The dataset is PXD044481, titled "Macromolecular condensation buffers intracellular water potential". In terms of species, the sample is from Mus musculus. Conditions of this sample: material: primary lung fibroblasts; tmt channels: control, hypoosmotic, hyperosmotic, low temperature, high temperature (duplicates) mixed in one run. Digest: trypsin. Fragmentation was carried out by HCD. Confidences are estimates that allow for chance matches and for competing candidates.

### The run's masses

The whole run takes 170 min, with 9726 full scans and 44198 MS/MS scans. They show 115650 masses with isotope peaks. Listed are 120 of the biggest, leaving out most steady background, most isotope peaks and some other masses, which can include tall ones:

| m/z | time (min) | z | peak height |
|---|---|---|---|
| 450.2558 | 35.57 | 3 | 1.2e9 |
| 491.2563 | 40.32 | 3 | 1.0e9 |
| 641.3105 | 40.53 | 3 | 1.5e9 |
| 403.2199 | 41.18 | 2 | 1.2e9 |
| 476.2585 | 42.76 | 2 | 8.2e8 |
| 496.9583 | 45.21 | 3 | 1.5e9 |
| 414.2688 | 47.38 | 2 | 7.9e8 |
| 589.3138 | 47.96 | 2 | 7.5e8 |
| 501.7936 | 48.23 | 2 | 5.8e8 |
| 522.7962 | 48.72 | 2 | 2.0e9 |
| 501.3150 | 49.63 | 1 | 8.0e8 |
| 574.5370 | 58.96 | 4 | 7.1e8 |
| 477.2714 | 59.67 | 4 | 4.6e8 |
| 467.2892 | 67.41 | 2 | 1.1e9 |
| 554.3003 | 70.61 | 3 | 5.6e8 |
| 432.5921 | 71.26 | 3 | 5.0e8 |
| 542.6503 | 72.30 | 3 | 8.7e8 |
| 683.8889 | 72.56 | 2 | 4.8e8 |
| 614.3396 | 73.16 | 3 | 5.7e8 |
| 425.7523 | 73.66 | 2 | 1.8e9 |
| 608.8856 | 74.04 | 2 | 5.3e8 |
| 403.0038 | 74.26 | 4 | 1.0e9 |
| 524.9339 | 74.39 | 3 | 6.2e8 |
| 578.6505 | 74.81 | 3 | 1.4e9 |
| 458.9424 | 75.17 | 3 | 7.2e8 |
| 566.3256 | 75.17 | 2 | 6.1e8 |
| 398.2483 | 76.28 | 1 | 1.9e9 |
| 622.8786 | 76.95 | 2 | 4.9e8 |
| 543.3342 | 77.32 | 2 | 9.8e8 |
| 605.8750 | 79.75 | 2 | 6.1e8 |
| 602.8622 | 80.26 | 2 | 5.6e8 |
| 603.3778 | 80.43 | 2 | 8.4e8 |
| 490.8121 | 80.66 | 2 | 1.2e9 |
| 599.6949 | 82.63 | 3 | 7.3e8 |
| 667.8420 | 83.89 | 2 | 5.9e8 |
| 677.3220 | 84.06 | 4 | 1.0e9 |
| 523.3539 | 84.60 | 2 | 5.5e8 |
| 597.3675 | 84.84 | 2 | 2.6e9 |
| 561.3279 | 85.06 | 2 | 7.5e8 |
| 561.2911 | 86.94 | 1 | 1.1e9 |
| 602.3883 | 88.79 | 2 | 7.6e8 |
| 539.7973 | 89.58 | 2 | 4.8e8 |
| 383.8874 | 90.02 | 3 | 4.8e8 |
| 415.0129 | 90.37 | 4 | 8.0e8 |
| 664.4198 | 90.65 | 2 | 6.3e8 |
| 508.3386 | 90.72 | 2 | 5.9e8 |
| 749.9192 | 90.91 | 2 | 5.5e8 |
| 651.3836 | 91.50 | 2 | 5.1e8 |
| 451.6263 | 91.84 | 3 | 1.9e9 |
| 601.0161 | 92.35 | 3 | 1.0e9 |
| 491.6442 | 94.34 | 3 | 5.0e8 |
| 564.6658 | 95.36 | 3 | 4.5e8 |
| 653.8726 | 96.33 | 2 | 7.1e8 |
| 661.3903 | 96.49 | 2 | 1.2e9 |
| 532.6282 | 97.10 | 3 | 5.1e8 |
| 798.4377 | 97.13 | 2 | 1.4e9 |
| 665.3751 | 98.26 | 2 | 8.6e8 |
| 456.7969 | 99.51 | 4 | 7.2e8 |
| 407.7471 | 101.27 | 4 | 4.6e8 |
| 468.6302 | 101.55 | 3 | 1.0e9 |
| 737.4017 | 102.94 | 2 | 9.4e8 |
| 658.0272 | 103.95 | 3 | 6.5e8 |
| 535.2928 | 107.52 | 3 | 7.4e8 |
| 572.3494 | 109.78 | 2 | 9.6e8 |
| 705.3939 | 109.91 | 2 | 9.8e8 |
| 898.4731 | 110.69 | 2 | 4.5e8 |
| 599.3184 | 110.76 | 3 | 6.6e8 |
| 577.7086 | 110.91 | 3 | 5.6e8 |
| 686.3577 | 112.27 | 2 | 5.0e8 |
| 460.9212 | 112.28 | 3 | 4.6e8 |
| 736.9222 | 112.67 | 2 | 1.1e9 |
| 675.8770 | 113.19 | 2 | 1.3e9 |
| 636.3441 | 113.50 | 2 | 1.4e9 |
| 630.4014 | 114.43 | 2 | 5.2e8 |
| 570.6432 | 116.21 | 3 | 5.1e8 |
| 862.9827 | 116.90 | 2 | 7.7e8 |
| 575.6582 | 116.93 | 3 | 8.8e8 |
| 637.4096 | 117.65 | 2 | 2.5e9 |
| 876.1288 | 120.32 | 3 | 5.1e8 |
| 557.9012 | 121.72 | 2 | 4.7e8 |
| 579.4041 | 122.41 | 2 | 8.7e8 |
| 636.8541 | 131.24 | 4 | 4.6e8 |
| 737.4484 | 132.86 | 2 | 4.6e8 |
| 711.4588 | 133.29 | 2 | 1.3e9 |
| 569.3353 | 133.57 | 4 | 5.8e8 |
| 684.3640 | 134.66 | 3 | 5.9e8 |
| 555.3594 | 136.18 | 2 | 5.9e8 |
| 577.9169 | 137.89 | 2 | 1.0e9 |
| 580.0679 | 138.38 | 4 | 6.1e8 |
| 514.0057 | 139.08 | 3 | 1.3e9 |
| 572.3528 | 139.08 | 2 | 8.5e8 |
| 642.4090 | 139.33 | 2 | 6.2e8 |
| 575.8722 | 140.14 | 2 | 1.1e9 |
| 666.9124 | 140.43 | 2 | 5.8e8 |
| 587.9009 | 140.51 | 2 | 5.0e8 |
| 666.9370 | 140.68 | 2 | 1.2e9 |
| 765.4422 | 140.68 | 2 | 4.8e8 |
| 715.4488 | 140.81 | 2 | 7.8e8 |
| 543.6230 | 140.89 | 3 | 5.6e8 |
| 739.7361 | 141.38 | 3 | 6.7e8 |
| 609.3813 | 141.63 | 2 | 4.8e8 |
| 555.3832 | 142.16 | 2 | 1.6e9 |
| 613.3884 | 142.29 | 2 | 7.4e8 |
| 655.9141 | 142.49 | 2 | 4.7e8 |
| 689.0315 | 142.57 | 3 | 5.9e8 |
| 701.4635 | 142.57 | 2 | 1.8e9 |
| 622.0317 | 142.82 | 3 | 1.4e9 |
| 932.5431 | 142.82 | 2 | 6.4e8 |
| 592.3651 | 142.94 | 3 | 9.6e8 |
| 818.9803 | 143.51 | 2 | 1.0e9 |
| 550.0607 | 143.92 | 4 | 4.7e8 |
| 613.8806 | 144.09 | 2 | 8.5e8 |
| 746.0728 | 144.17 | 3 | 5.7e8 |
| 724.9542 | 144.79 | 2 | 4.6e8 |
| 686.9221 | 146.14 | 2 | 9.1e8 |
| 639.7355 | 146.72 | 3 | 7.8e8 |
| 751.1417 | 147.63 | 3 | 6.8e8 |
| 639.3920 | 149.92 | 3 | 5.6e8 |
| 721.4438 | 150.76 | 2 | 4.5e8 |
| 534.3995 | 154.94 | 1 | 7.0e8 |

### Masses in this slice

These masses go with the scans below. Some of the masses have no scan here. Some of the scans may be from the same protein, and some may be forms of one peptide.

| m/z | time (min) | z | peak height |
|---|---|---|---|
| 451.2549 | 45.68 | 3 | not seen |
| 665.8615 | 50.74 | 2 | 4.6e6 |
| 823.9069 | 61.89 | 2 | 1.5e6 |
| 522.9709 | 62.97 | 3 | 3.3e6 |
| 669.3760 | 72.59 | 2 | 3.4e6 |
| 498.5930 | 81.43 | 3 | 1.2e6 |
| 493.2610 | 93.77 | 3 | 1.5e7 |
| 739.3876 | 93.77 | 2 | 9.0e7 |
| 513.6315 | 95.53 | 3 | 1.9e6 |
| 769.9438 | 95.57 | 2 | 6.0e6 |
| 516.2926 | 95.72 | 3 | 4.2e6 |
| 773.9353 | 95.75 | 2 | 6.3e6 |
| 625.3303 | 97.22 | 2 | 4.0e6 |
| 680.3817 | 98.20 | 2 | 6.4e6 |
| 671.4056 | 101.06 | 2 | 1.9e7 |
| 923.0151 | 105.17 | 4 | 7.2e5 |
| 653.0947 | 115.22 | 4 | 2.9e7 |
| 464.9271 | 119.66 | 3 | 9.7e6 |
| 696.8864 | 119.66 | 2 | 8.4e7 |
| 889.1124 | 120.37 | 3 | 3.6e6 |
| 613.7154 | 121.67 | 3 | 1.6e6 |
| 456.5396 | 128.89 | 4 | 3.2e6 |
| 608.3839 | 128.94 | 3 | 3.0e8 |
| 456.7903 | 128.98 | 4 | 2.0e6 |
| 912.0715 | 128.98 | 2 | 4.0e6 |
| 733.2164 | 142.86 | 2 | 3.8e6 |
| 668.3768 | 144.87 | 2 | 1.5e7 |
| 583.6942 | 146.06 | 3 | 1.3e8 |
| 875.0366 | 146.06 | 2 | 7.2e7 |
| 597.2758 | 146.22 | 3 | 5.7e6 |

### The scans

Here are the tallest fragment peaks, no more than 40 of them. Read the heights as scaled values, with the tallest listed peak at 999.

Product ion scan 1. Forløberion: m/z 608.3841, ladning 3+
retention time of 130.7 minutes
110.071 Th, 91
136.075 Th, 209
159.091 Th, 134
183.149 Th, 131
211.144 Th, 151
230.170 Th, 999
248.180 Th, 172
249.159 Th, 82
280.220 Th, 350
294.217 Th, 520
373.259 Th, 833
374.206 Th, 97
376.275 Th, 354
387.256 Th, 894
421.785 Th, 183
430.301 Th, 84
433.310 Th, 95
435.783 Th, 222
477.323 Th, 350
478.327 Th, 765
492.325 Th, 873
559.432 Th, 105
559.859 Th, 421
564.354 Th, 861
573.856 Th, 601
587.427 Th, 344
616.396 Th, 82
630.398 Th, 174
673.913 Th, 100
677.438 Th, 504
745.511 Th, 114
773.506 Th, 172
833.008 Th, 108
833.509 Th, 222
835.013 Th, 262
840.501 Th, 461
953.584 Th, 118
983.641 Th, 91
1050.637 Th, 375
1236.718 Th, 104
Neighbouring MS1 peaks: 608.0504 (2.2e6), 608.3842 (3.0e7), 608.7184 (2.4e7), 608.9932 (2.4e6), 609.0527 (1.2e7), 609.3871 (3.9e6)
Putative IDs:
#1 [+229.1629]-K[+229.1629]WPLYLSTK[+229.1629], probability 99%
Protein: Isocitrate dehydrogenase [NADP], mitochondrial (Idh2, P54071)
Peak annotations: 230.170 is whole tag, 387.256 is b2++, 492.325 is b4++, 564.354 is y3, 573.856 is b5++, 294.217 is b1++, 677.438 is y4, 840.501 is y5, 1050.637 is y7, 376.275 is y1, 477.323 is y2, 587.427 is b1, 435.783 is b3++, 136.075 is imm. Y, 630.398 is b6++, 773.506 is b2, 211.144 is int PL, 159.091 is imm. W, 183.149 is int PL-CO, 953.584 is y6, 745.511 is a2, 559.432 is a1, 1236.718 is y8, 673.913 is b7++, 374.206 is int PLY, 983.641 is b4

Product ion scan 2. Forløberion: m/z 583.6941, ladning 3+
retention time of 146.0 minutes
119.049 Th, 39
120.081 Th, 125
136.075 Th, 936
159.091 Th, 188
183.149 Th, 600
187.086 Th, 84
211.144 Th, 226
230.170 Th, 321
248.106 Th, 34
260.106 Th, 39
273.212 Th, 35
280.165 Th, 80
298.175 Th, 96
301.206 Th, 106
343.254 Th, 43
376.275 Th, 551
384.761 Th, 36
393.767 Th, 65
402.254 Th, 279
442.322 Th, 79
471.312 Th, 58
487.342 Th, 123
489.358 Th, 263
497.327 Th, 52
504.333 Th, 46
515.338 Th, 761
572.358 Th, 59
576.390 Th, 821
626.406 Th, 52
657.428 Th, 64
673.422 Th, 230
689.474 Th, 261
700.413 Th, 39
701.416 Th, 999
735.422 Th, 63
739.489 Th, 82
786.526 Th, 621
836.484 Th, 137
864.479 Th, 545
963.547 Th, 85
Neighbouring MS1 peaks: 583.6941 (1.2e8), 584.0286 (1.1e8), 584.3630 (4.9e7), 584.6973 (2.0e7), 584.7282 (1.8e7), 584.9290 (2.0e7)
Putative IDs:
#1 [+229.1629]-ATLWYVPLSLK[+229.1629], probability 99%
Protein: Cytosolic acyl coenzyme A thioester hydrolase (Acot7, Q91V12)
Peak annotations: 701.416 is b4, 136.075 is imm. Y, 576.390 is y3, 515.338 is b3, 786.526 is y5, 183.149 is int PL-CO, 376.275 is y1, 864.479 is b5, 230.170 is whole tag, 402.254 is b2, 489.358 is y2, 689.474 is y4, 673.422 is a4, 211.144 is int PL, 159.091 is imm. W, 836.484 is a5, 487.342 is a3, 301.206 is b1, 298.175 is int PLS, 963.547 is b6, 280.165 is int PLS-H2O, 393.767 is y5++, 497.327 is b3-H2O, 384.761 is y5-H2O++, 273.212 is a1

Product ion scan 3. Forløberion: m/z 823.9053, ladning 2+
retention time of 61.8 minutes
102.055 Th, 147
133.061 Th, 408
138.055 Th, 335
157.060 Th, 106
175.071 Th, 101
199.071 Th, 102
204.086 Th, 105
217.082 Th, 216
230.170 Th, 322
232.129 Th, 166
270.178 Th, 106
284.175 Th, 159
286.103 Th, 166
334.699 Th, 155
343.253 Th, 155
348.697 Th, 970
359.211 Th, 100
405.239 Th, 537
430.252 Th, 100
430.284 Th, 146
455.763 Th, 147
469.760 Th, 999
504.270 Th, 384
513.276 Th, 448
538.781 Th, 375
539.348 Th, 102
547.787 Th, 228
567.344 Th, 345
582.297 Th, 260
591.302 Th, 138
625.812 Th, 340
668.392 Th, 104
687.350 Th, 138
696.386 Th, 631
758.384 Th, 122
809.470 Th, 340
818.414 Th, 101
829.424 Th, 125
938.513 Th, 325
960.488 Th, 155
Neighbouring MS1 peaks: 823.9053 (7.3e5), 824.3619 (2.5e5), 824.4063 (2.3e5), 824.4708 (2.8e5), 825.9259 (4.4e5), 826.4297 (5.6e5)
Putative IDs:
#1 [+229.1629]-ISHELESSSSEVN, probability 99%
Protein: Osteopontin (Spp1, P10923)
Peak annotations: 469.760 is b6++, 696.386 is b4, 513.276 is b7++, 133.061 is y1, 504.270 is b7-H2O++, 567.344 is b3, 809.470 is b5, 938.513 is b6, 230.170 is whole tag, 547.787 is b8-H2O++, 217.082 is int ES, 232.129 is y2, 343.253 is b1, 102.055 is imm. E, 430.284 is b2, 591.302 is b9-H2O++, 157.060 is int SS-H2O, 668.392 is a4, 539.348 is a3, 199.071 is int ES-H2O, 175.071 is int SS
Apparently also in the isolation window: [+229.1629]-EAAADAAPGPSASFR (2+, m/z 823.92): 430.252 is b2, 687.350 is b5, 758.384 is b6, 818.414 is y8, 829.424 is b7, 960.488 is y10

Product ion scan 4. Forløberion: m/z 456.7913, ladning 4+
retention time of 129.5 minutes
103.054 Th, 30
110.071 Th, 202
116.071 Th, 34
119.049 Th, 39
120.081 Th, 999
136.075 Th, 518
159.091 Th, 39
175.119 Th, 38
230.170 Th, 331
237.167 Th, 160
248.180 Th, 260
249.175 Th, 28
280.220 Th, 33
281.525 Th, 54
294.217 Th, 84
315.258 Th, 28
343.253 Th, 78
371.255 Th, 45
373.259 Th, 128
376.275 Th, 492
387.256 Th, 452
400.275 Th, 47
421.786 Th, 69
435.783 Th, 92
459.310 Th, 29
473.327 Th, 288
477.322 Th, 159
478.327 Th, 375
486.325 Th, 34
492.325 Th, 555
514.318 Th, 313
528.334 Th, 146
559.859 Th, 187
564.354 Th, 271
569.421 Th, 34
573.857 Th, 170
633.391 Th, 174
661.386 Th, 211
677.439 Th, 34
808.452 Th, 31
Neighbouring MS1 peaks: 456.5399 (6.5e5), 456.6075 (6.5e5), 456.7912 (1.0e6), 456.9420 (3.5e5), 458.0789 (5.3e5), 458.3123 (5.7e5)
Putative IDs:
#1 [+229.1629]-K[+229.1629]WPLYLSTK[+229.1629] isolated at M+1, probability 99%
Protein: Isocitrate dehydrogenase [NADP], mitochondrial (Idh2, P54071)
Peak annotations: 492.325 is b4++, 136.075 is imm. Y, 376.275 is y1, 387.256 is b2++, 230.170 is whole tag, 564.354 is y3, 573.857 is b5++, 477.322 is y2, 435.783 is b3++, 294.217 is b1++, 159.091 is imm. W, 677.439 is y4, 459.310 is y2-H2O

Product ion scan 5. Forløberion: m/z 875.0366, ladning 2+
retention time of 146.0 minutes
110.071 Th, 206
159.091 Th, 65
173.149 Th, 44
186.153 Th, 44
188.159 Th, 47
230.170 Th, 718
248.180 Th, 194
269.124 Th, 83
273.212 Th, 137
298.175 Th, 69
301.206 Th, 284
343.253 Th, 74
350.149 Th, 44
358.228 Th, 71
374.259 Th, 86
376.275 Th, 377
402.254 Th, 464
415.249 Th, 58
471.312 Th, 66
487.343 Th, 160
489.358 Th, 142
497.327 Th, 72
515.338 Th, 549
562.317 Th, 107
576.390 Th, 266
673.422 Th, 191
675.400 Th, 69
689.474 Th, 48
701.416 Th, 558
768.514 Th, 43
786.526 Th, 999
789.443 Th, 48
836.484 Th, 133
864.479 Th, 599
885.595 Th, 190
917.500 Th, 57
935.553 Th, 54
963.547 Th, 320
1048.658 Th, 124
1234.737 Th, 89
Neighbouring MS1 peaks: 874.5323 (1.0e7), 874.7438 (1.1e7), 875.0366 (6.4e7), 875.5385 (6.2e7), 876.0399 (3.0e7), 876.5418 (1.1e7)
The same neutral mass as scan 2, at another charge and at about the same time. The peaks in common include scan 2's b4, b5, b6, y1, y2, y3, y4 and y5.
Putative IDs:
#1 [+229.1629]-ATLWYVPLSLK[+229.1629], probability 99%
Protein: Cytosolic acyl coenzyme A thioester hydrolase (Acot7, Q91V12)
Peak annotations: 786.526 is y5, 230.170 is whole tag, 864.479 is b5, 701.416 is b4, 515.338 is b3, 402.254 is b2, 376.275 is y1, 963.547 is b6, 301.206 is b1, 576.390 is y3, 673.422 is a4, 885.595 is y6, 487.343 is a3, 489.358 is y2, 273.212 is a1, 836.484 is a5, 1048.658 is y7, 1234.737 is y8, 374.259 is a2, 497.327 is b3-H2O, 298.175 is int PLS, 159.091 is imm. W, 935.553 is a6, 689.474 is y4, 350.149 is int WY, 768.514 is y5-H2O

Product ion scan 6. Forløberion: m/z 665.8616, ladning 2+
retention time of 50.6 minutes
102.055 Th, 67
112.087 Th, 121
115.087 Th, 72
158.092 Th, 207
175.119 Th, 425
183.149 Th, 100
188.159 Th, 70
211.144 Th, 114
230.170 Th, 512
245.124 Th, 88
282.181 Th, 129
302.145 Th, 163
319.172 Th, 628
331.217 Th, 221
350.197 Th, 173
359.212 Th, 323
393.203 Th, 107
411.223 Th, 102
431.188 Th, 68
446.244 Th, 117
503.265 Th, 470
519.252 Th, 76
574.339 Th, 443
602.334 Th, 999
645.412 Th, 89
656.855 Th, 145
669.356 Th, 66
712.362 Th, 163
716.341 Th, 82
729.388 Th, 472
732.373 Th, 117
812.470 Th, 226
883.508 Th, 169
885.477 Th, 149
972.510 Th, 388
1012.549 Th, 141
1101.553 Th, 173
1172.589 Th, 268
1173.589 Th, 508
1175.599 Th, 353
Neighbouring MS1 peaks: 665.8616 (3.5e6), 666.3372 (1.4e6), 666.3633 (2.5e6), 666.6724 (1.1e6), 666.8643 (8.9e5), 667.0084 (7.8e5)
Putative IDs:
#1 [+229.1629]-ESGVPLAEGSR, probability 99%
Protein: Protein WWC2 (Wwc2, Q6NXJ0)
Peak annotations: 602.334 is b4, 319.172 is y3, 230.170 is whole tag, 729.388 is y7, 503.265 is b3, 574.339 is a4, 175.119 is y1, 972.510 is y10, 359.212 is b1, 812.470 is b6, 331.217 is a1, 158.092 is y1-NH3, 883.508 is b7, 712.362 is y7-NH3, 302.145 is y3-NH3, 885.477 is y9, 656.855 is precursor-H2O++, 1012.549 is b8, 282.181 is int PLA, 112.087 is imm. R-NH3, 446.244 is b2, 211.144 is int PL, 411.223 is int PLAE, 183.149 is int PL-CO, 245.124 is y2-NH3, 519.252 is y5, 431.188 is y4-NH3, 102.055 is imm. E

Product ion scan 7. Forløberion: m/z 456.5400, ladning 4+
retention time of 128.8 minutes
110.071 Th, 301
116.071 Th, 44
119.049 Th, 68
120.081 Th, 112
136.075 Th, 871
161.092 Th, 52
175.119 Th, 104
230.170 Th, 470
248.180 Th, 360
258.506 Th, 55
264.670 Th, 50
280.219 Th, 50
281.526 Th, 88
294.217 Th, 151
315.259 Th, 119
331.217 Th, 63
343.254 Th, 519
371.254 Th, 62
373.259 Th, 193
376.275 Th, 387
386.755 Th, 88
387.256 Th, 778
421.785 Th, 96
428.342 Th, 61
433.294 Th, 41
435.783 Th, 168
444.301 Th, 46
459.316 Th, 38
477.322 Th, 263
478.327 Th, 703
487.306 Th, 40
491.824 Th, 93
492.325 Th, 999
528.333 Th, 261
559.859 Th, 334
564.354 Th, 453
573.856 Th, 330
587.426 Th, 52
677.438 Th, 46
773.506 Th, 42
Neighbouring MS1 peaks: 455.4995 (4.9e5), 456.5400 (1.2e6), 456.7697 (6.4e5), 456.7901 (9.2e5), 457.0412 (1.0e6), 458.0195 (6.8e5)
The same neutral mass as scan 1, at another charge, but 2 min earlier. Recurring here: that scan's b2++, b3++, b4++, b5++, y1, y2, y3 and y4.
Putative IDs:
#1 [+229.1629]-K[+229.1629]WPLYLSTK[+229.1629], probability 99%
Protein: Isocitrate dehydrogenase [NADP], mitochondrial (Idh2, P54071)
Peak annotations: 492.325 is b4++, 136.075 is imm. Y, 387.256 is b2++, 230.170 is whole tag, 564.354 is y3, 376.275 is y1, 573.856 is b5++, 477.322 is y2, 435.783 is b3++, 294.217 is b1++, 587.426 is b1, 677.438 is y4, 773.506 is b2, 459.316 is y2-H2O

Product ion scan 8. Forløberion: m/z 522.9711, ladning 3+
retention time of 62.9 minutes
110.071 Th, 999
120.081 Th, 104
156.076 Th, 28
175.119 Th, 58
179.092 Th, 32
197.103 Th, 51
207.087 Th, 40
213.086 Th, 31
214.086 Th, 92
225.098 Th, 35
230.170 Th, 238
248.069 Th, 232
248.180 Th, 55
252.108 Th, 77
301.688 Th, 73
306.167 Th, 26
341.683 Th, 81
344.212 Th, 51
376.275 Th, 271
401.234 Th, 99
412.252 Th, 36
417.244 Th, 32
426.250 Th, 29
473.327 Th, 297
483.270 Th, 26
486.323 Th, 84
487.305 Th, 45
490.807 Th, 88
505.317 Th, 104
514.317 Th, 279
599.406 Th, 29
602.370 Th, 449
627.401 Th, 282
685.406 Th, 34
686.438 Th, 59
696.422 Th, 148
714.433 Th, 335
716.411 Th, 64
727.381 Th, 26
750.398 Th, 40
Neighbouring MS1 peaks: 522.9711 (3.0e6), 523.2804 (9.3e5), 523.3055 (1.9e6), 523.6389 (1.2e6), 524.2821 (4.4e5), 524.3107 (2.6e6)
Putative IDs:
#1 [+229.1629]-NGLLSHNPEK[+229.1629], probability 99%
Protein: 55 kDa erythrocyte membrane protein (Mpp1, P70290)
Peak annotations: 110.071 is imm. H, 602.370 is y3, 714.433 is b5, 627.401 is b4, 514.317 is b3, 376.275 is y1, 230.170 is whole tag, 696.422 is b5-H2O, 505.317 is y2, 401.234 is b2, 486.323 is a3, 252.108 is int HN, 301.688 is y3++, 716.411 is y4, 686.438 is a5, 197.103 is int SH-CO, 344.212 is b1, 487.305 is y2-H2O, 207.087 is int SH-H2O, 225.098 is int SH, 417.244 is b6-H2O++, 426.250 is b6++, 599.406 is a4, 483.270 is b7++

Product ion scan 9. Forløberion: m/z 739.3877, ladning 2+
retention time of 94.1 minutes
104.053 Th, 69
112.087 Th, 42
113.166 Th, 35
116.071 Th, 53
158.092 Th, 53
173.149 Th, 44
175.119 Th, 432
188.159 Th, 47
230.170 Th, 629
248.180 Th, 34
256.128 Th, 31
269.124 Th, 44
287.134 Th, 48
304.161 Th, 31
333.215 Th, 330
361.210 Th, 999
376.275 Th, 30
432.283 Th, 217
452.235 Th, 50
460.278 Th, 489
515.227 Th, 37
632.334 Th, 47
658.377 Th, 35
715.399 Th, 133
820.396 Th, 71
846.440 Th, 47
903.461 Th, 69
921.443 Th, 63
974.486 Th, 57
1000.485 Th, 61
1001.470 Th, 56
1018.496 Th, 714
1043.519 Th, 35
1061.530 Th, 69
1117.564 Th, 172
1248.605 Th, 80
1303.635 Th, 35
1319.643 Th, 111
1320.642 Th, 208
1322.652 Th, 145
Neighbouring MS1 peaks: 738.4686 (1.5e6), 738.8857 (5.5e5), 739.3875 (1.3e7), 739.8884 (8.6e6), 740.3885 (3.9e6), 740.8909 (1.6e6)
Putative IDs:
#1 [+229.1629]-MVPTGMGASLER, probability 99%
Protein: Heterogeneous nuclear ribonucleoprotein M (Hnrnpm, Q9D0E1)
Peak annotations: 361.210 is b1, 1018.496 is y10, 230.170 is whole tag, 460.278 is b2, 175.119 is y1, 333.215 is a1, 432.283 is a2, 1117.564 is y11, 715.399 is b5, 820.396 is y8, 903.461 is b7, 1061.530 is b9, 104.053 is imm. M, 921.443 is y9, 1000.485 is y10-H2O, 1001.470 is y10-NH3, 158.092 is y1-NH3, 287.134 is y2-NH3, 846.440 is b6, 632.334 is y6, 112.087 is imm. R-NH3, 515.227 is int PTGMGA, 658.377 is b4, 1043.519 is b9-H2O, 256.128 is int PTG, 304.161 is y2

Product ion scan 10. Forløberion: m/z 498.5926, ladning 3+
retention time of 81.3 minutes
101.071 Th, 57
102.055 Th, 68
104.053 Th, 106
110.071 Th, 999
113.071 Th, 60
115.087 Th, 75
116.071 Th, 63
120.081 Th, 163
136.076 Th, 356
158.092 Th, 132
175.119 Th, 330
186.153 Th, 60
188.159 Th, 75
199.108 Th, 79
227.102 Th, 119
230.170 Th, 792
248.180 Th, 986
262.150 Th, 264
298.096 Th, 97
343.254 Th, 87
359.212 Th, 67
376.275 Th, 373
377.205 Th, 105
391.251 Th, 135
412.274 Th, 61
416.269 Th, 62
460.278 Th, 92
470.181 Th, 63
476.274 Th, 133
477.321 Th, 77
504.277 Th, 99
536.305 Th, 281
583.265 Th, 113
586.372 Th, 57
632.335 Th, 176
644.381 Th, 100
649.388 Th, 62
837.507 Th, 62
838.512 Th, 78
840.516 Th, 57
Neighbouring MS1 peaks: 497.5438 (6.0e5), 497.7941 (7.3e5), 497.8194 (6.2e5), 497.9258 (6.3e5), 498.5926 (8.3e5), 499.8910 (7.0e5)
Relative to scan 9, this peptide measures about 16.00 Da heavier. Recurring here: that scan's y1 and y6. Shifted by that mass: scan 9's b1 to 377.205, b2 to 476.274.
Putative IDs:
#1 [+229.1629]-M[+15.9949]VPTGMGASLER, probability 90%
Protein: Heterogeneous nuclear ribonucleoprotein M (Hnrnpm, Q9D0E1)
Peak annotations: 230.170 is whole tag, 175.119 is y1, 632.335 is y6, 476.274 is b2, 158.092 is y1-NH3, 104.053 is imm. M, 377.205 is b1, 504.277 is y4, 102.055 is imm. E, 412.274 is b2-CH4SO

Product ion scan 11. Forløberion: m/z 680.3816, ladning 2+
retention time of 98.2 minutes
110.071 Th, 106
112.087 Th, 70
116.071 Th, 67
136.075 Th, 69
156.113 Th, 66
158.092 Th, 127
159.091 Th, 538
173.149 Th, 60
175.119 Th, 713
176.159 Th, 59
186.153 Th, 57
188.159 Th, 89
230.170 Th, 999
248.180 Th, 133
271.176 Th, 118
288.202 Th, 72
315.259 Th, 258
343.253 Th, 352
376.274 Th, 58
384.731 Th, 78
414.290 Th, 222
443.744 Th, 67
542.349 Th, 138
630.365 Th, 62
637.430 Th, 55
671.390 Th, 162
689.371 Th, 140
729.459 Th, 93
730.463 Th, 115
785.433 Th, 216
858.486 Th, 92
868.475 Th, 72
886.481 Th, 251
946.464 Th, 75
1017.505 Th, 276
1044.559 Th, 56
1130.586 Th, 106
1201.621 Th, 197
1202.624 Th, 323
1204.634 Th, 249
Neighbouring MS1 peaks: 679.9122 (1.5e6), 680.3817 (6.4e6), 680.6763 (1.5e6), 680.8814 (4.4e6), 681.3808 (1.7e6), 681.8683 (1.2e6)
Putative IDs:
#1 [+229.1629]-LAQENTWLR, probability 99%
Protein: Kinesin light chain 3 (Klc3, Q91W40)
Peak annotations: 230.170 is whole tag, 175.119 is y1, 159.091 is imm. W, 343.253 is b1, 1017.505 is y8, 315.259 is a1, 886.481 is b6, 414.290 is b2, 785.433 is b5, 671.390 is b4, 689.371 is y5, 542.349 is b3, 158.092 is y1-NH3, 271.176 is y2-NH3, 858.486 is a6, 946.464 is y7, 288.202 is y2, 868.475 is b6-H2O, 112.087 is imm. R-NH3

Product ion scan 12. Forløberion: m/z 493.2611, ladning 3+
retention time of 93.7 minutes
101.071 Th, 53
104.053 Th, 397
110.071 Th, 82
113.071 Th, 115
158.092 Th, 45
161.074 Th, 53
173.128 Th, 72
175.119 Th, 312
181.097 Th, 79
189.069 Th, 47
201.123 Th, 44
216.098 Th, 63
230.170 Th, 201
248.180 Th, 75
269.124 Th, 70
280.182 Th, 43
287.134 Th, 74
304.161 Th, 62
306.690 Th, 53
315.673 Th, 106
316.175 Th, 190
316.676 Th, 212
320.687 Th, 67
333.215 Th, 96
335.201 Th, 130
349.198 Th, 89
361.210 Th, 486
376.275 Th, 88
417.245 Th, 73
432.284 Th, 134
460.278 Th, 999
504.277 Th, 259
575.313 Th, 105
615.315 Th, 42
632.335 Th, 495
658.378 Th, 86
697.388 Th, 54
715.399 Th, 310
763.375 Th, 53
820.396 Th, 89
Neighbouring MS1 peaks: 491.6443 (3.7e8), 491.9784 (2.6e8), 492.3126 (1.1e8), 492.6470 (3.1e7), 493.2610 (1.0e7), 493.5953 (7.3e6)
Same neutral mass as scan 9, at another charge and at about the same time. Shared peaks include that scan's b1, b2, b4, b5, y1, y2, y6 and y8.
Putative IDs:
#1 [+229.1629]-MVPTGMGASLER, probability 99%
Protein: Heterogeneous nuclear ribonucleoprotein M (Hnrnpm, Q9D0E1)
Peak annotations: 460.278 is b2, 632.335 is y6, 361.210 is b1, 104.053 is imm. M, 175.119 is y1, 715.399 is b5, 504.277 is y4, 230.170 is whole tag, 432.284 is a2, 575.313 is y5, 333.215 is a1, 820.396 is y8, 658.378 is b4, 287.134 is y2-NH3, 417.245 is y3, 173.128 is int SL-CO, 216.098 is int GAS, 304.161 is y2, 697.388 is b5-H2O, 763.375 is y7, 161.074 is int GM-CO, 189.069 is int GM, 158.092 is y1-NH3, 201.123 is int SL, 615.315 is y6-NH3

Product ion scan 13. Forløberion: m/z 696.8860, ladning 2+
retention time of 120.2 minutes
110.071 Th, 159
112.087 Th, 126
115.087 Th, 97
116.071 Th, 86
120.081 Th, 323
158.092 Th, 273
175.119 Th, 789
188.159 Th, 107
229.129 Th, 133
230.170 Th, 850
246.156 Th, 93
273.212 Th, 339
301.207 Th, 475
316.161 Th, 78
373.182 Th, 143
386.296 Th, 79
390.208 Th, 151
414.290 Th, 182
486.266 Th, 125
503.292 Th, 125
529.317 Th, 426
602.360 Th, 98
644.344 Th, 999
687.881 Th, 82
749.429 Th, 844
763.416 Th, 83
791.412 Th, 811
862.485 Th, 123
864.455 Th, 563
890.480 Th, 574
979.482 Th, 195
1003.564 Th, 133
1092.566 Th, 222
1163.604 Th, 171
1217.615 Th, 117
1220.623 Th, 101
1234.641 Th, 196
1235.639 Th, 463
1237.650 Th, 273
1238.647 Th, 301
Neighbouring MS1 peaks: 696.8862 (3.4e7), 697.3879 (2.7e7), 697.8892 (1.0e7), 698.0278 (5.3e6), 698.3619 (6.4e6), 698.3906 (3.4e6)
Putative IDs:
#1 [+229.1629]-ALDDFVLGSAR, probability 99%
Protein: PRA1 family protein 2 (Praf2, Q9JIG8)
Peak annotations: 644.344 is b4, 230.170 is whole tag, 749.429 is y7, 791.412 is b5, 175.119 is y1, 890.480 is b6, 864.455 is y8, 301.207 is b1, 529.317 is b3, 273.212 is a1, 120.081 is imm. F, 158.092 is y1-NH3, 1092.566 is y10, 979.482 is y9, 414.290 is b2, 390.208 is y4, 373.182 is y4-NH3, 1003.564 is b7, 229.129 is y2-NH3, 112.087 is imm. R-NH3, 486.266 is y5-NH3, 503.292 is y5, 862.485 is a6, 602.360 is y6, 246.156 is y2, 763.416 is a5, 687.881 is precursor-H2O++, 386.296 is a2, 316.161 is y3-NH3

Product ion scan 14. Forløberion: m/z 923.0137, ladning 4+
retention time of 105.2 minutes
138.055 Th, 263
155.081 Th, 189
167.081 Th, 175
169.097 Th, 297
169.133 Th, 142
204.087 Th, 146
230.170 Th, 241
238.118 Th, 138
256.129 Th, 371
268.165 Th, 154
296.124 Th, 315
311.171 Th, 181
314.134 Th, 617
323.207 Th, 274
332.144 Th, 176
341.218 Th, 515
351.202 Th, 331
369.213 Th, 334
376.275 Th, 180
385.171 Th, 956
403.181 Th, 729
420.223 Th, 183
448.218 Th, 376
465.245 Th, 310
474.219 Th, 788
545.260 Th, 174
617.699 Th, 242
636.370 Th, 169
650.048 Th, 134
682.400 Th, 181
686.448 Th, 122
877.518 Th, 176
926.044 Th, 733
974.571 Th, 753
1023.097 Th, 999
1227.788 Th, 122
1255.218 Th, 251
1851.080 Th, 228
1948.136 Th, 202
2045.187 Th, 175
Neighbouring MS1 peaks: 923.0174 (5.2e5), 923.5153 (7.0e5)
Putative IDs:
#1 [+42.0106]-STTAAAPTGIPAVPGPVNPPPPEVSNPSK[+229.1629]PGRK[+229.1629], probability 90%
Protein: Bromodomain-containing protein 3 (Brd3, Q8K2F0)
Peak annotations: 1023.097 is y15++, 385.171 is b4-H2O, 474.219 is b5, 974.571 is y14++, 926.044 is y13++, 403.181 is b4, 314.134 is b3-H2O, 256.129 is int PTG, 369.213 is int PTGI, 351.202 is int VPGP, 465.245 is int PGPVN, 169.097 is int AP, 1255.218 is y20++, 617.699 is y13+++, 230.170 is whole tag, 1851.080 is y13, 1948.136 is y14, 155.081 is int PG, 682.400 is y15+++, 311.171 is int PVN, 376.275 is y1, 877.518 is y12++, 332.144 is b3, 2045.187 is y15, 545.260 is b6, 268.165 is int GIP, 238.118 is int PTG-H2O, 650.048 is y14+++, 686.448 is y4, 1227.788 is y7

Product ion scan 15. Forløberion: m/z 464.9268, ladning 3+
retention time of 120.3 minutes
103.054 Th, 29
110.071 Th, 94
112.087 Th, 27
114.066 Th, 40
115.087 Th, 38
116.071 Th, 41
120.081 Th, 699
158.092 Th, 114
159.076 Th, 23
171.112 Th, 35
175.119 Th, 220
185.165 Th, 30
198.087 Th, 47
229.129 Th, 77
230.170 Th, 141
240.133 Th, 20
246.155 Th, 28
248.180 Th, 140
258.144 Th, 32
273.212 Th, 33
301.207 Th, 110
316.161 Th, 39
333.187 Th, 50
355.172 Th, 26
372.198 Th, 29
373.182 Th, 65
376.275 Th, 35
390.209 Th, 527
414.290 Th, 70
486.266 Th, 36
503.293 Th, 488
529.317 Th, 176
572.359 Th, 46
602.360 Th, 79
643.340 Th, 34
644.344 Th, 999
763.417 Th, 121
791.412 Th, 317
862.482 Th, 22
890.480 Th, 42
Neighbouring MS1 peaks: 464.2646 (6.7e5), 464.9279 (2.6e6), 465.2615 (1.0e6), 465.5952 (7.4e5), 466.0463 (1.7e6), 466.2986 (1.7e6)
Same neutral mass as scan 13, at another charge and at about the same time. Recurring here: scan 13's b4, b5, b6, y1, y2, y4, y5 and y6.
Putative IDs:
#1 [+229.1629]-ALDDFVLGSAR, probability 99%
Protein: PRA1 family protein 2 (Praf2, Q9JIG8)
Peak annotations: 644.344 is b4, 120.081 is imm. F, 390.209 is y4, 503.293 is y5, 791.412 is b5, 175.119 is y1, 529.317 is b3, 230.170 is whole tag, 763.417 is a5, 158.092 is y1-NH3, 301.207 is b1, 602.360 is y6, 229.129 is y2-NH3, 414.290 is b2, 373.182 is y4-NH3, 333.187 is y3, 890.480 is b6, 316.161 is y3-NH3, 486.266 is y5-NH3, 171.112 is int LG, 273.212 is a1, 258.144 is int LGS, 372.198 is y4-H2O, 246.155 is y2, 112.087 is imm. R-NH3, 159.076 is int SA, 862.482 is a6, 240.133 is int LGS-H2O

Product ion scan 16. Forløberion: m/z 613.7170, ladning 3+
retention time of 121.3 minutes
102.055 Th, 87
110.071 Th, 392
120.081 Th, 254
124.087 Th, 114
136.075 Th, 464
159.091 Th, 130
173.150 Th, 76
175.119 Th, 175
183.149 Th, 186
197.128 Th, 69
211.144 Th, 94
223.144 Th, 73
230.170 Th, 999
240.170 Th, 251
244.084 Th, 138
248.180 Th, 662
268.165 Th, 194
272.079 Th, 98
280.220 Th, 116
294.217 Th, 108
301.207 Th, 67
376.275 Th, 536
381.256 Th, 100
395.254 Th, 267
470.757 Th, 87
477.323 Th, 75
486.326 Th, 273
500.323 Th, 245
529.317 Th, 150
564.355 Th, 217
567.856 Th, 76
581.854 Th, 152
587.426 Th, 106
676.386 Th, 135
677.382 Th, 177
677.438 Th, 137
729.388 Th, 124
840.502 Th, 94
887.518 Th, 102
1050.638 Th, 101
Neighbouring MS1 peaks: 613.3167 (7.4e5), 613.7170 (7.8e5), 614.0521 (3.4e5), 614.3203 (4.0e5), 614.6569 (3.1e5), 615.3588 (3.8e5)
Against scan 7, this peptide measures about 16.00 Da heavier. Recurring here: that scan's b1, b1++, y1, y2, y3 and y4. Shifted by that mass, divided by the ion's charge: scan 7's b2++ to 395.254, b4++ to 500.323, b5++ to 581.854.
Putative IDs:
#1 [+229.1629]-K[+229.1629]W[+15.9949]PLYLSTK[+229.1629], probability 90%
Protein: Isocitrate dehydrogenase [NADP], mitochondrial (Idh2, P54071)
Peak annotations: 230.170 is whole tag, 376.275 is y1, 136.075 is imm. Y, 395.254 is b2++, 500.323 is b4++, 564.355 is y3, 581.854 is b5++, 677.438 is y4, 159.091 is imm. W, 294.217 is b1++, 587.426 is b1, 1050.638 is y7, 840.502 is y5, 477.323 is y2

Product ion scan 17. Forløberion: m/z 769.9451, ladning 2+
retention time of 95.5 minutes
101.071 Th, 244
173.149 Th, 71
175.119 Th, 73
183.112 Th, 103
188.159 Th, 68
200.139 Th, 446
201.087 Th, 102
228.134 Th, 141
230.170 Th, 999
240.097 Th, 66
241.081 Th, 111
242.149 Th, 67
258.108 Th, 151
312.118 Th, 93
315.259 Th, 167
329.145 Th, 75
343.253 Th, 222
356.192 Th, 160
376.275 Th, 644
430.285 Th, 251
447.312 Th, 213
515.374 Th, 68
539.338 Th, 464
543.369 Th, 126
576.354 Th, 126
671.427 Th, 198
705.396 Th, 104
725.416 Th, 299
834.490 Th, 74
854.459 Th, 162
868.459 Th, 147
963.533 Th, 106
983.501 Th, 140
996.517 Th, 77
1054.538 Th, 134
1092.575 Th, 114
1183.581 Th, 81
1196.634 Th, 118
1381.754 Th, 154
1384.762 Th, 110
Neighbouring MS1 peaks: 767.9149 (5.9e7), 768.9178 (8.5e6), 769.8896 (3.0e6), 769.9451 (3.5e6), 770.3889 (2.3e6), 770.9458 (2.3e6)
Putative IDs:
#1 [+229.1629]-LSLQYEEAK[+229.1629], probability 99%
Protein: Protein WWC2 (Wwc2, Q6NXJ0)
Peak annotations: 230.170 is whole tag, 376.275 is y1, 430.285 is b2, 101.071 is imm. Q, 343.253 is b1, 447.312 is y2, 671.427 is b4, 315.259 is a1, 868.459 is y5, 576.354 is y3, 543.369 is b3, 1196.634 is y8, 1092.575 is b7, 963.533 is b6, 705.396 is y4, 996.517 is y6, 834.490 is b5, 515.374 is a3

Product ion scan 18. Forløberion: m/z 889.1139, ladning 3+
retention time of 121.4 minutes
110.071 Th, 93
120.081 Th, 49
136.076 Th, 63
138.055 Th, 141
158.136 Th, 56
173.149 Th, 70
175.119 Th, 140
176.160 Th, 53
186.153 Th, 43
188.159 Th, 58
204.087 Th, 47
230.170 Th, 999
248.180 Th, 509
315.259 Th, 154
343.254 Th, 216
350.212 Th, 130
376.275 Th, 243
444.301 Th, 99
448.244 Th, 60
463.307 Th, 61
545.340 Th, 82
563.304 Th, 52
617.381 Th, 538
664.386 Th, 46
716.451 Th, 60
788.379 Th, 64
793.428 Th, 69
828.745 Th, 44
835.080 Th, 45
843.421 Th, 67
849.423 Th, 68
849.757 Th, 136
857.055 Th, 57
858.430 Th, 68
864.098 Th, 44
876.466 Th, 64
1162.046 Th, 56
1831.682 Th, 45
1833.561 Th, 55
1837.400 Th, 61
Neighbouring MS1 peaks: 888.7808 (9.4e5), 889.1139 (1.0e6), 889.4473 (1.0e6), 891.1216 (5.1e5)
Putative IDs: no reliable match

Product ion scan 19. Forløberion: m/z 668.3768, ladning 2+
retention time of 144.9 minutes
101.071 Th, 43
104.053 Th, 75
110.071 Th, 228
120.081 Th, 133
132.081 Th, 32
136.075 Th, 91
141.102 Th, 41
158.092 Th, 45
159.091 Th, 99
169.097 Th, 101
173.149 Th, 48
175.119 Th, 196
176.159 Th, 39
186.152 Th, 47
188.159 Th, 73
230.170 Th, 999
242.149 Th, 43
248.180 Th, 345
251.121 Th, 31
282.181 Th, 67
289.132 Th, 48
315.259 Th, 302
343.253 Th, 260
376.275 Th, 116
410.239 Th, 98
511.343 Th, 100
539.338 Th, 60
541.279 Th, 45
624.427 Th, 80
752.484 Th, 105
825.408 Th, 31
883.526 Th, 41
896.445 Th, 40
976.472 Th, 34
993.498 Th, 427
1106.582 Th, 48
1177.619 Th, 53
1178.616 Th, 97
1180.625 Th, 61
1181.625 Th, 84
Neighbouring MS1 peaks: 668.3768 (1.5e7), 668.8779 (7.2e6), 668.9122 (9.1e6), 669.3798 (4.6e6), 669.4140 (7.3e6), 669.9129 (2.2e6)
Putative IDs:
#1 [+229.1629]-LPALQMFMR, probability 99%
Protein: 55 kDa erythrocyte membrane protein (Mpp1, P70290)
Peak annotations: 230.170 is whole tag, 993.498 is y8, 315.259 is a1, 343.253 is b1, 175.119 is y1, 120.081 is imm. F, 752.484 is b5, 511.343 is b3, 410.239 is int PALQ, 624.427 is b4, 104.053 is imm. M, 282.181 is int PAL, 289.132 is y2-NH3, 541.279 is int PALQM, 158.092 is y1-NH3, 101.071 is imm. Q, 883.526 is b6, 896.445 is y7, 976.472 is y8-NH3, 825.408 is y6

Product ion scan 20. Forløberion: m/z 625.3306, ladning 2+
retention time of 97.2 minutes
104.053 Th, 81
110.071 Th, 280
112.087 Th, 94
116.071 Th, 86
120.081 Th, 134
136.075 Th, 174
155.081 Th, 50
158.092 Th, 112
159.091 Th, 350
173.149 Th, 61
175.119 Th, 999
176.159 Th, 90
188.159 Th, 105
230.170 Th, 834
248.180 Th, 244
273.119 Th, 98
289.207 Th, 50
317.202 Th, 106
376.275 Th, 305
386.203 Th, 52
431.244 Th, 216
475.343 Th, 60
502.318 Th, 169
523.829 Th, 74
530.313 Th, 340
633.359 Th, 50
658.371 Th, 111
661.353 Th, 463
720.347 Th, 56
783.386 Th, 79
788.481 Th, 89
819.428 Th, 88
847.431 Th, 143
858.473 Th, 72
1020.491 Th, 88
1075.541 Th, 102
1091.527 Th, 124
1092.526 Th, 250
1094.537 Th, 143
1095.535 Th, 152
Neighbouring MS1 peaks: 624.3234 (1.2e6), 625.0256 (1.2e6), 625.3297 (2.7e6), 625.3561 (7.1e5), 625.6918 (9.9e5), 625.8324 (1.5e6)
Putative IDs:
#1 [+229.1629]-SNVMWLDR, probability 99%
Protein: Immunoglobulin superfamily member 3 (Igsf3, Q6ZQA6)
Peak annotations: 175.119 is y1, 230.170 is whole tag, 661.353 is b4, 159.091 is imm. W, 530.313 is b3, 431.244 is b2, 502.318 is a3, 847.431 is b5, 158.092 is y1-NH3, 317.202 is b1, 1075.541 is b7, 273.119 is y2-NH3, 112.087 is imm. R-NH3, 104.053 is imm. M, 720.347 is y5, 386.203 is y3-NH3, 633.359 is a4, 289.207 is a1

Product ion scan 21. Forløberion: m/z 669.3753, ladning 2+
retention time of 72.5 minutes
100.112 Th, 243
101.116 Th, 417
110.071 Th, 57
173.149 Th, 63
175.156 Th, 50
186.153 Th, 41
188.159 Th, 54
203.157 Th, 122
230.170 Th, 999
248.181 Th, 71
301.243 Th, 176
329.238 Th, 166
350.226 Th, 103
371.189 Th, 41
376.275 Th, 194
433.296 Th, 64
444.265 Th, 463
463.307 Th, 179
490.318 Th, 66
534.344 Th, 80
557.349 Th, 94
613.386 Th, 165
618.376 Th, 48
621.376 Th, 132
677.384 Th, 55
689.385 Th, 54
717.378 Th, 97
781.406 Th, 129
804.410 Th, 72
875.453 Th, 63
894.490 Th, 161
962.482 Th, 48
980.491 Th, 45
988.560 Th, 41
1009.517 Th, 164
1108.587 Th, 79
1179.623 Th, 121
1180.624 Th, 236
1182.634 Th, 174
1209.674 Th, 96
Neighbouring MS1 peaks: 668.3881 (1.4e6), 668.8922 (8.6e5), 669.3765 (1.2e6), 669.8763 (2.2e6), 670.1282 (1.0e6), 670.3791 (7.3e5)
Putative IDs:
#1 [+229.1629]-VDLC[+57.0215]SASK[+229.1629], probability 99%
Protein: Protein WWC2 (Wwc2, Q6NXJ0)
Peak annotations: 230.170 is whole tag, 444.265 is b2, 376.275 is y1, 463.307 is y2, 301.243 is a1, 329.238 is b1, 1009.517 is y7, 894.490 is y6, 621.376 is y4, 781.406 is y5, 717.378 is b4, 557.349 is b3, 534.344 is y3, 804.410 is b5, 875.453 is b6, 689.385 is a4, 962.482 is b7

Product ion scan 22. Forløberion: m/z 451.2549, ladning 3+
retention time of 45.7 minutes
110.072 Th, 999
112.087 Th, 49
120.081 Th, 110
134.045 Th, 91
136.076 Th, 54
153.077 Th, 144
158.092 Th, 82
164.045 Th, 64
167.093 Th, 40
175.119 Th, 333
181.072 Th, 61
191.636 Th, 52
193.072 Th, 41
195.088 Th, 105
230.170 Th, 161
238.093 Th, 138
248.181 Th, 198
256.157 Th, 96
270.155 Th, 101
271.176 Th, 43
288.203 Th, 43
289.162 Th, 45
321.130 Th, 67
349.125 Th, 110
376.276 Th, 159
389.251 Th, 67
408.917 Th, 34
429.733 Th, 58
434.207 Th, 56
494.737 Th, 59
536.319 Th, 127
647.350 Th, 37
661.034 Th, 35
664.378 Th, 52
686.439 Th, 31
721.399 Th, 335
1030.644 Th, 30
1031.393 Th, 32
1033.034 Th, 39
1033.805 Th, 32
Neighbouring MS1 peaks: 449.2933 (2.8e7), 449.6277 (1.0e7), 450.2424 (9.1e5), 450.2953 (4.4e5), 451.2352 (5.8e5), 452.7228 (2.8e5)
Putative IDs: not identified

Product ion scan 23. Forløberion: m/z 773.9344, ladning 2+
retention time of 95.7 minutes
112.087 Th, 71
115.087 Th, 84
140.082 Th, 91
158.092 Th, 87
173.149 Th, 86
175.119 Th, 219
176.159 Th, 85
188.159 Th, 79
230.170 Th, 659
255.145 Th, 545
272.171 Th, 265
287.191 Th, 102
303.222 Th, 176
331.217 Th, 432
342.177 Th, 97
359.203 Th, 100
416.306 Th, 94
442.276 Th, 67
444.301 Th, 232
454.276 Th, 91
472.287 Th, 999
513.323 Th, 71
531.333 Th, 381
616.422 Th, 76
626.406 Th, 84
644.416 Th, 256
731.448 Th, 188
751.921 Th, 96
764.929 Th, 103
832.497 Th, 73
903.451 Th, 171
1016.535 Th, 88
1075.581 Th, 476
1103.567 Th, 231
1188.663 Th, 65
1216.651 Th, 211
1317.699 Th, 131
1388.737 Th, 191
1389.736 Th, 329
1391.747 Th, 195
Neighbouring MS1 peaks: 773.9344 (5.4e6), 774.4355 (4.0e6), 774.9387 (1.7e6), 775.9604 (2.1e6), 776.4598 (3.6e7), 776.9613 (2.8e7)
Putative IDs:
#1 [+229.1629]-TLSISTQDLSPR, probability 99%
Protein: Kinesin light chain 3 (Klc3, Q91W40)
Peak annotations: 472.287 is y4, 230.170 is whole tag, 255.145 is y2-NH3, 1075.581 is b8, 331.217 is b1, 531.333 is b3, 272.171 is y2, 644.416 is b4, 444.301 is b2, 1103.567 is y10, 175.119 is y1, 1216.651 is y11, 731.448 is b5, 303.222 is a1, 903.451 is y8, 764.929 is precursor-H2O++, 359.203 is y3, 342.177 is y3-NH3, 416.306 is a2, 454.276 is y4-H2O, 1016.535 is y9, 158.092 is y1-NH3, 626.406 is b4-H2O, 616.422 is a4, 832.497 is b6, 513.323 is b3-H2O, 112.087 is imm. R-NH3, 1188.663 is b9

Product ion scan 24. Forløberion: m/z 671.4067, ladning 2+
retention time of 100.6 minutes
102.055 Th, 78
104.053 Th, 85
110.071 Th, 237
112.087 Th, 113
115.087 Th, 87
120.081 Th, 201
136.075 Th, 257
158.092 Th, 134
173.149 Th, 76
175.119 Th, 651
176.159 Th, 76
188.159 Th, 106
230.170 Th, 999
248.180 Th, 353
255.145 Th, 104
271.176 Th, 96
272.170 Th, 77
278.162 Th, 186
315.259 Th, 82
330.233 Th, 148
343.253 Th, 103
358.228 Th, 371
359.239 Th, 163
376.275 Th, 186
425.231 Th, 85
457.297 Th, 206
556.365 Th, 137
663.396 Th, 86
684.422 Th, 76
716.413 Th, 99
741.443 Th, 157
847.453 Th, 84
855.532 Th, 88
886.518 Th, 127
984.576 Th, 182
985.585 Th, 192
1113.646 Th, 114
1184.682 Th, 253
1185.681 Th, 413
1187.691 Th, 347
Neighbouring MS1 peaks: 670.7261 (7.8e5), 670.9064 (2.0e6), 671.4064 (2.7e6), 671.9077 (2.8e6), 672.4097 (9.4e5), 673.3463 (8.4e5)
Putative IDs:
#1 [+229.1629]-QVVQGLEALR, probability 99%
Protein: Kinesin light chain 3 (Klc3, Q91W40)
Peak annotations: 230.170 is whole tag, 175.119 is y1, 358.228 is b1, 457.297 is b2, 985.585 is y9 iso1, 984.576 is y9, 359.239 is y3, 741.443 is b5, 330.233 is a1, 556.365 is b3, 158.092 is y1-NH3, 112.087 is imm. R-NH3, 271.176 is y2-NH3, 102.055 is imm. E, 684.422 is b4

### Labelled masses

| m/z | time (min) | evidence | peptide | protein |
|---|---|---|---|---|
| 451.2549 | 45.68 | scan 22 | not assigned | - |
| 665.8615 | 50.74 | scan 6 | [+229.1629]-ESGVPLAEGSR | Wwc2 |
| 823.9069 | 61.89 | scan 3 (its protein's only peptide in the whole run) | [+229.1629]-ISHELESSSSEVN | Spp1 (rests on one peptide) |
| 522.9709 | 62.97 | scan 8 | [+229.1629]-NGLLSHNPEK[+229.1629] | Mpp1 |
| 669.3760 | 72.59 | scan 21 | [+229.1629]-VDLC[+57.0215]SASK[+229.1629] | Wwc2 |
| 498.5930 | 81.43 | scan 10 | [+229.1629]-M[+15.9949]VPTGMGASLER | Hnrnpm |
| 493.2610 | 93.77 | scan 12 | [+229.1629]-MVPTGMGASLER | Hnrnpm |
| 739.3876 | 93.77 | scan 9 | [+229.1629]-MVPTGMGASLER | Hnrnpm |
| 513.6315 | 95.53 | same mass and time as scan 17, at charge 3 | [+229.1629]-LSLQYEEAK[+229.1629] | Wwc2 |
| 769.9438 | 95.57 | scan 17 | [+229.1629]-LSLQYEEAK[+229.1629] | Wwc2 |
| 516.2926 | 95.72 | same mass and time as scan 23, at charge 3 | [+229.1629]-TLSISTQDLSPR | Klc3 |
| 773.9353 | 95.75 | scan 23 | [+229.1629]-TLSISTQDLSPR | Klc3 |
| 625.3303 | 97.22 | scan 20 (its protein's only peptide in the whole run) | [+229.1629]-SNVMWLDR | Igsf3 (rests on one peptide) |
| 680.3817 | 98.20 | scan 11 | [+229.1629]-LAQENTWLR | Klc3 |
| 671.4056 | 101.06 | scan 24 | [+229.1629]-QVVQGLEALR | Klc3 |
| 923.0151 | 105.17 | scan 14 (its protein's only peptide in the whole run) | [+42.0106]-STTAAAPTGIPAVPGPVNPPPPEVSNPSK[+229.1629]PGRK[+229.1629] | Brd3 (rests on one peptide) |
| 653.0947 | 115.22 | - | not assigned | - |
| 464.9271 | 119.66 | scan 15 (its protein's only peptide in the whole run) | [+229.1629]-ALDDFVLGSAR | Praf2 (rests on one peptide) |
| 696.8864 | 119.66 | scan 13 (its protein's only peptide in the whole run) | [+229.1629]-ALDDFVLGSAR | Praf2 (rests on one peptide) |
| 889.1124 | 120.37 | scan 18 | not assigned | - |
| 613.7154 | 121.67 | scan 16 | [+229.1629]-K[+229.1629]W[+15.9949]PLYLSTK[+229.1629] | Idh2 |
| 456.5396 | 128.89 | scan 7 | [+229.1629]-K[+229.1629]WPLYLSTK[+229.1629] | Idh2 |
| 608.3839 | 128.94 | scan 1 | [+229.1629]-K[+229.1629]WPLYLSTK[+229.1629] | Idh2 |
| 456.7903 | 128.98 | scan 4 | [+229.1629]-K[+229.1629]WPLYLSTK[+229.1629] isolated at M+1 | Idh2 |
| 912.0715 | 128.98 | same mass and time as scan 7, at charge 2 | [+229.1629]-K[+229.1629]WPLYLSTK[+229.1629] | Idh2 |
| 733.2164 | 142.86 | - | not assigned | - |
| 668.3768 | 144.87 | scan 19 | [+229.1629]-LPALQMFMR | Mpp1 |
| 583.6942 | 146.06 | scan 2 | [+229.1629]-ATLWYVPLSLK[+229.1629] | Acot7 |
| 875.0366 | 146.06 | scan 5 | [+229.1629]-ATLWYVPLSLK[+229.1629] | Acot7 |
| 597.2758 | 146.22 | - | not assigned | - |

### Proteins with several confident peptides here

- Scans 6, 17 and 21: 3 peptides of Protein WWC2 (Wwc2, Q6NXJ0). These scans cover residues 308-316, 785-792 and 911-921 of its 1187 residues.
- Scans 8 and 19: 2 peptides of 55 kDa erythrocyte membrane protein (Mpp1, P70290). These scans cover residues 156-164 and 300-309 of its 466 residues.
- Scans 11, 23 and 24: 3 peptides of Kinesin light chain 3 (Klc3, Q91W40). These scans cover residues 29-38, 112-120 and 497-508 of its 508 residues.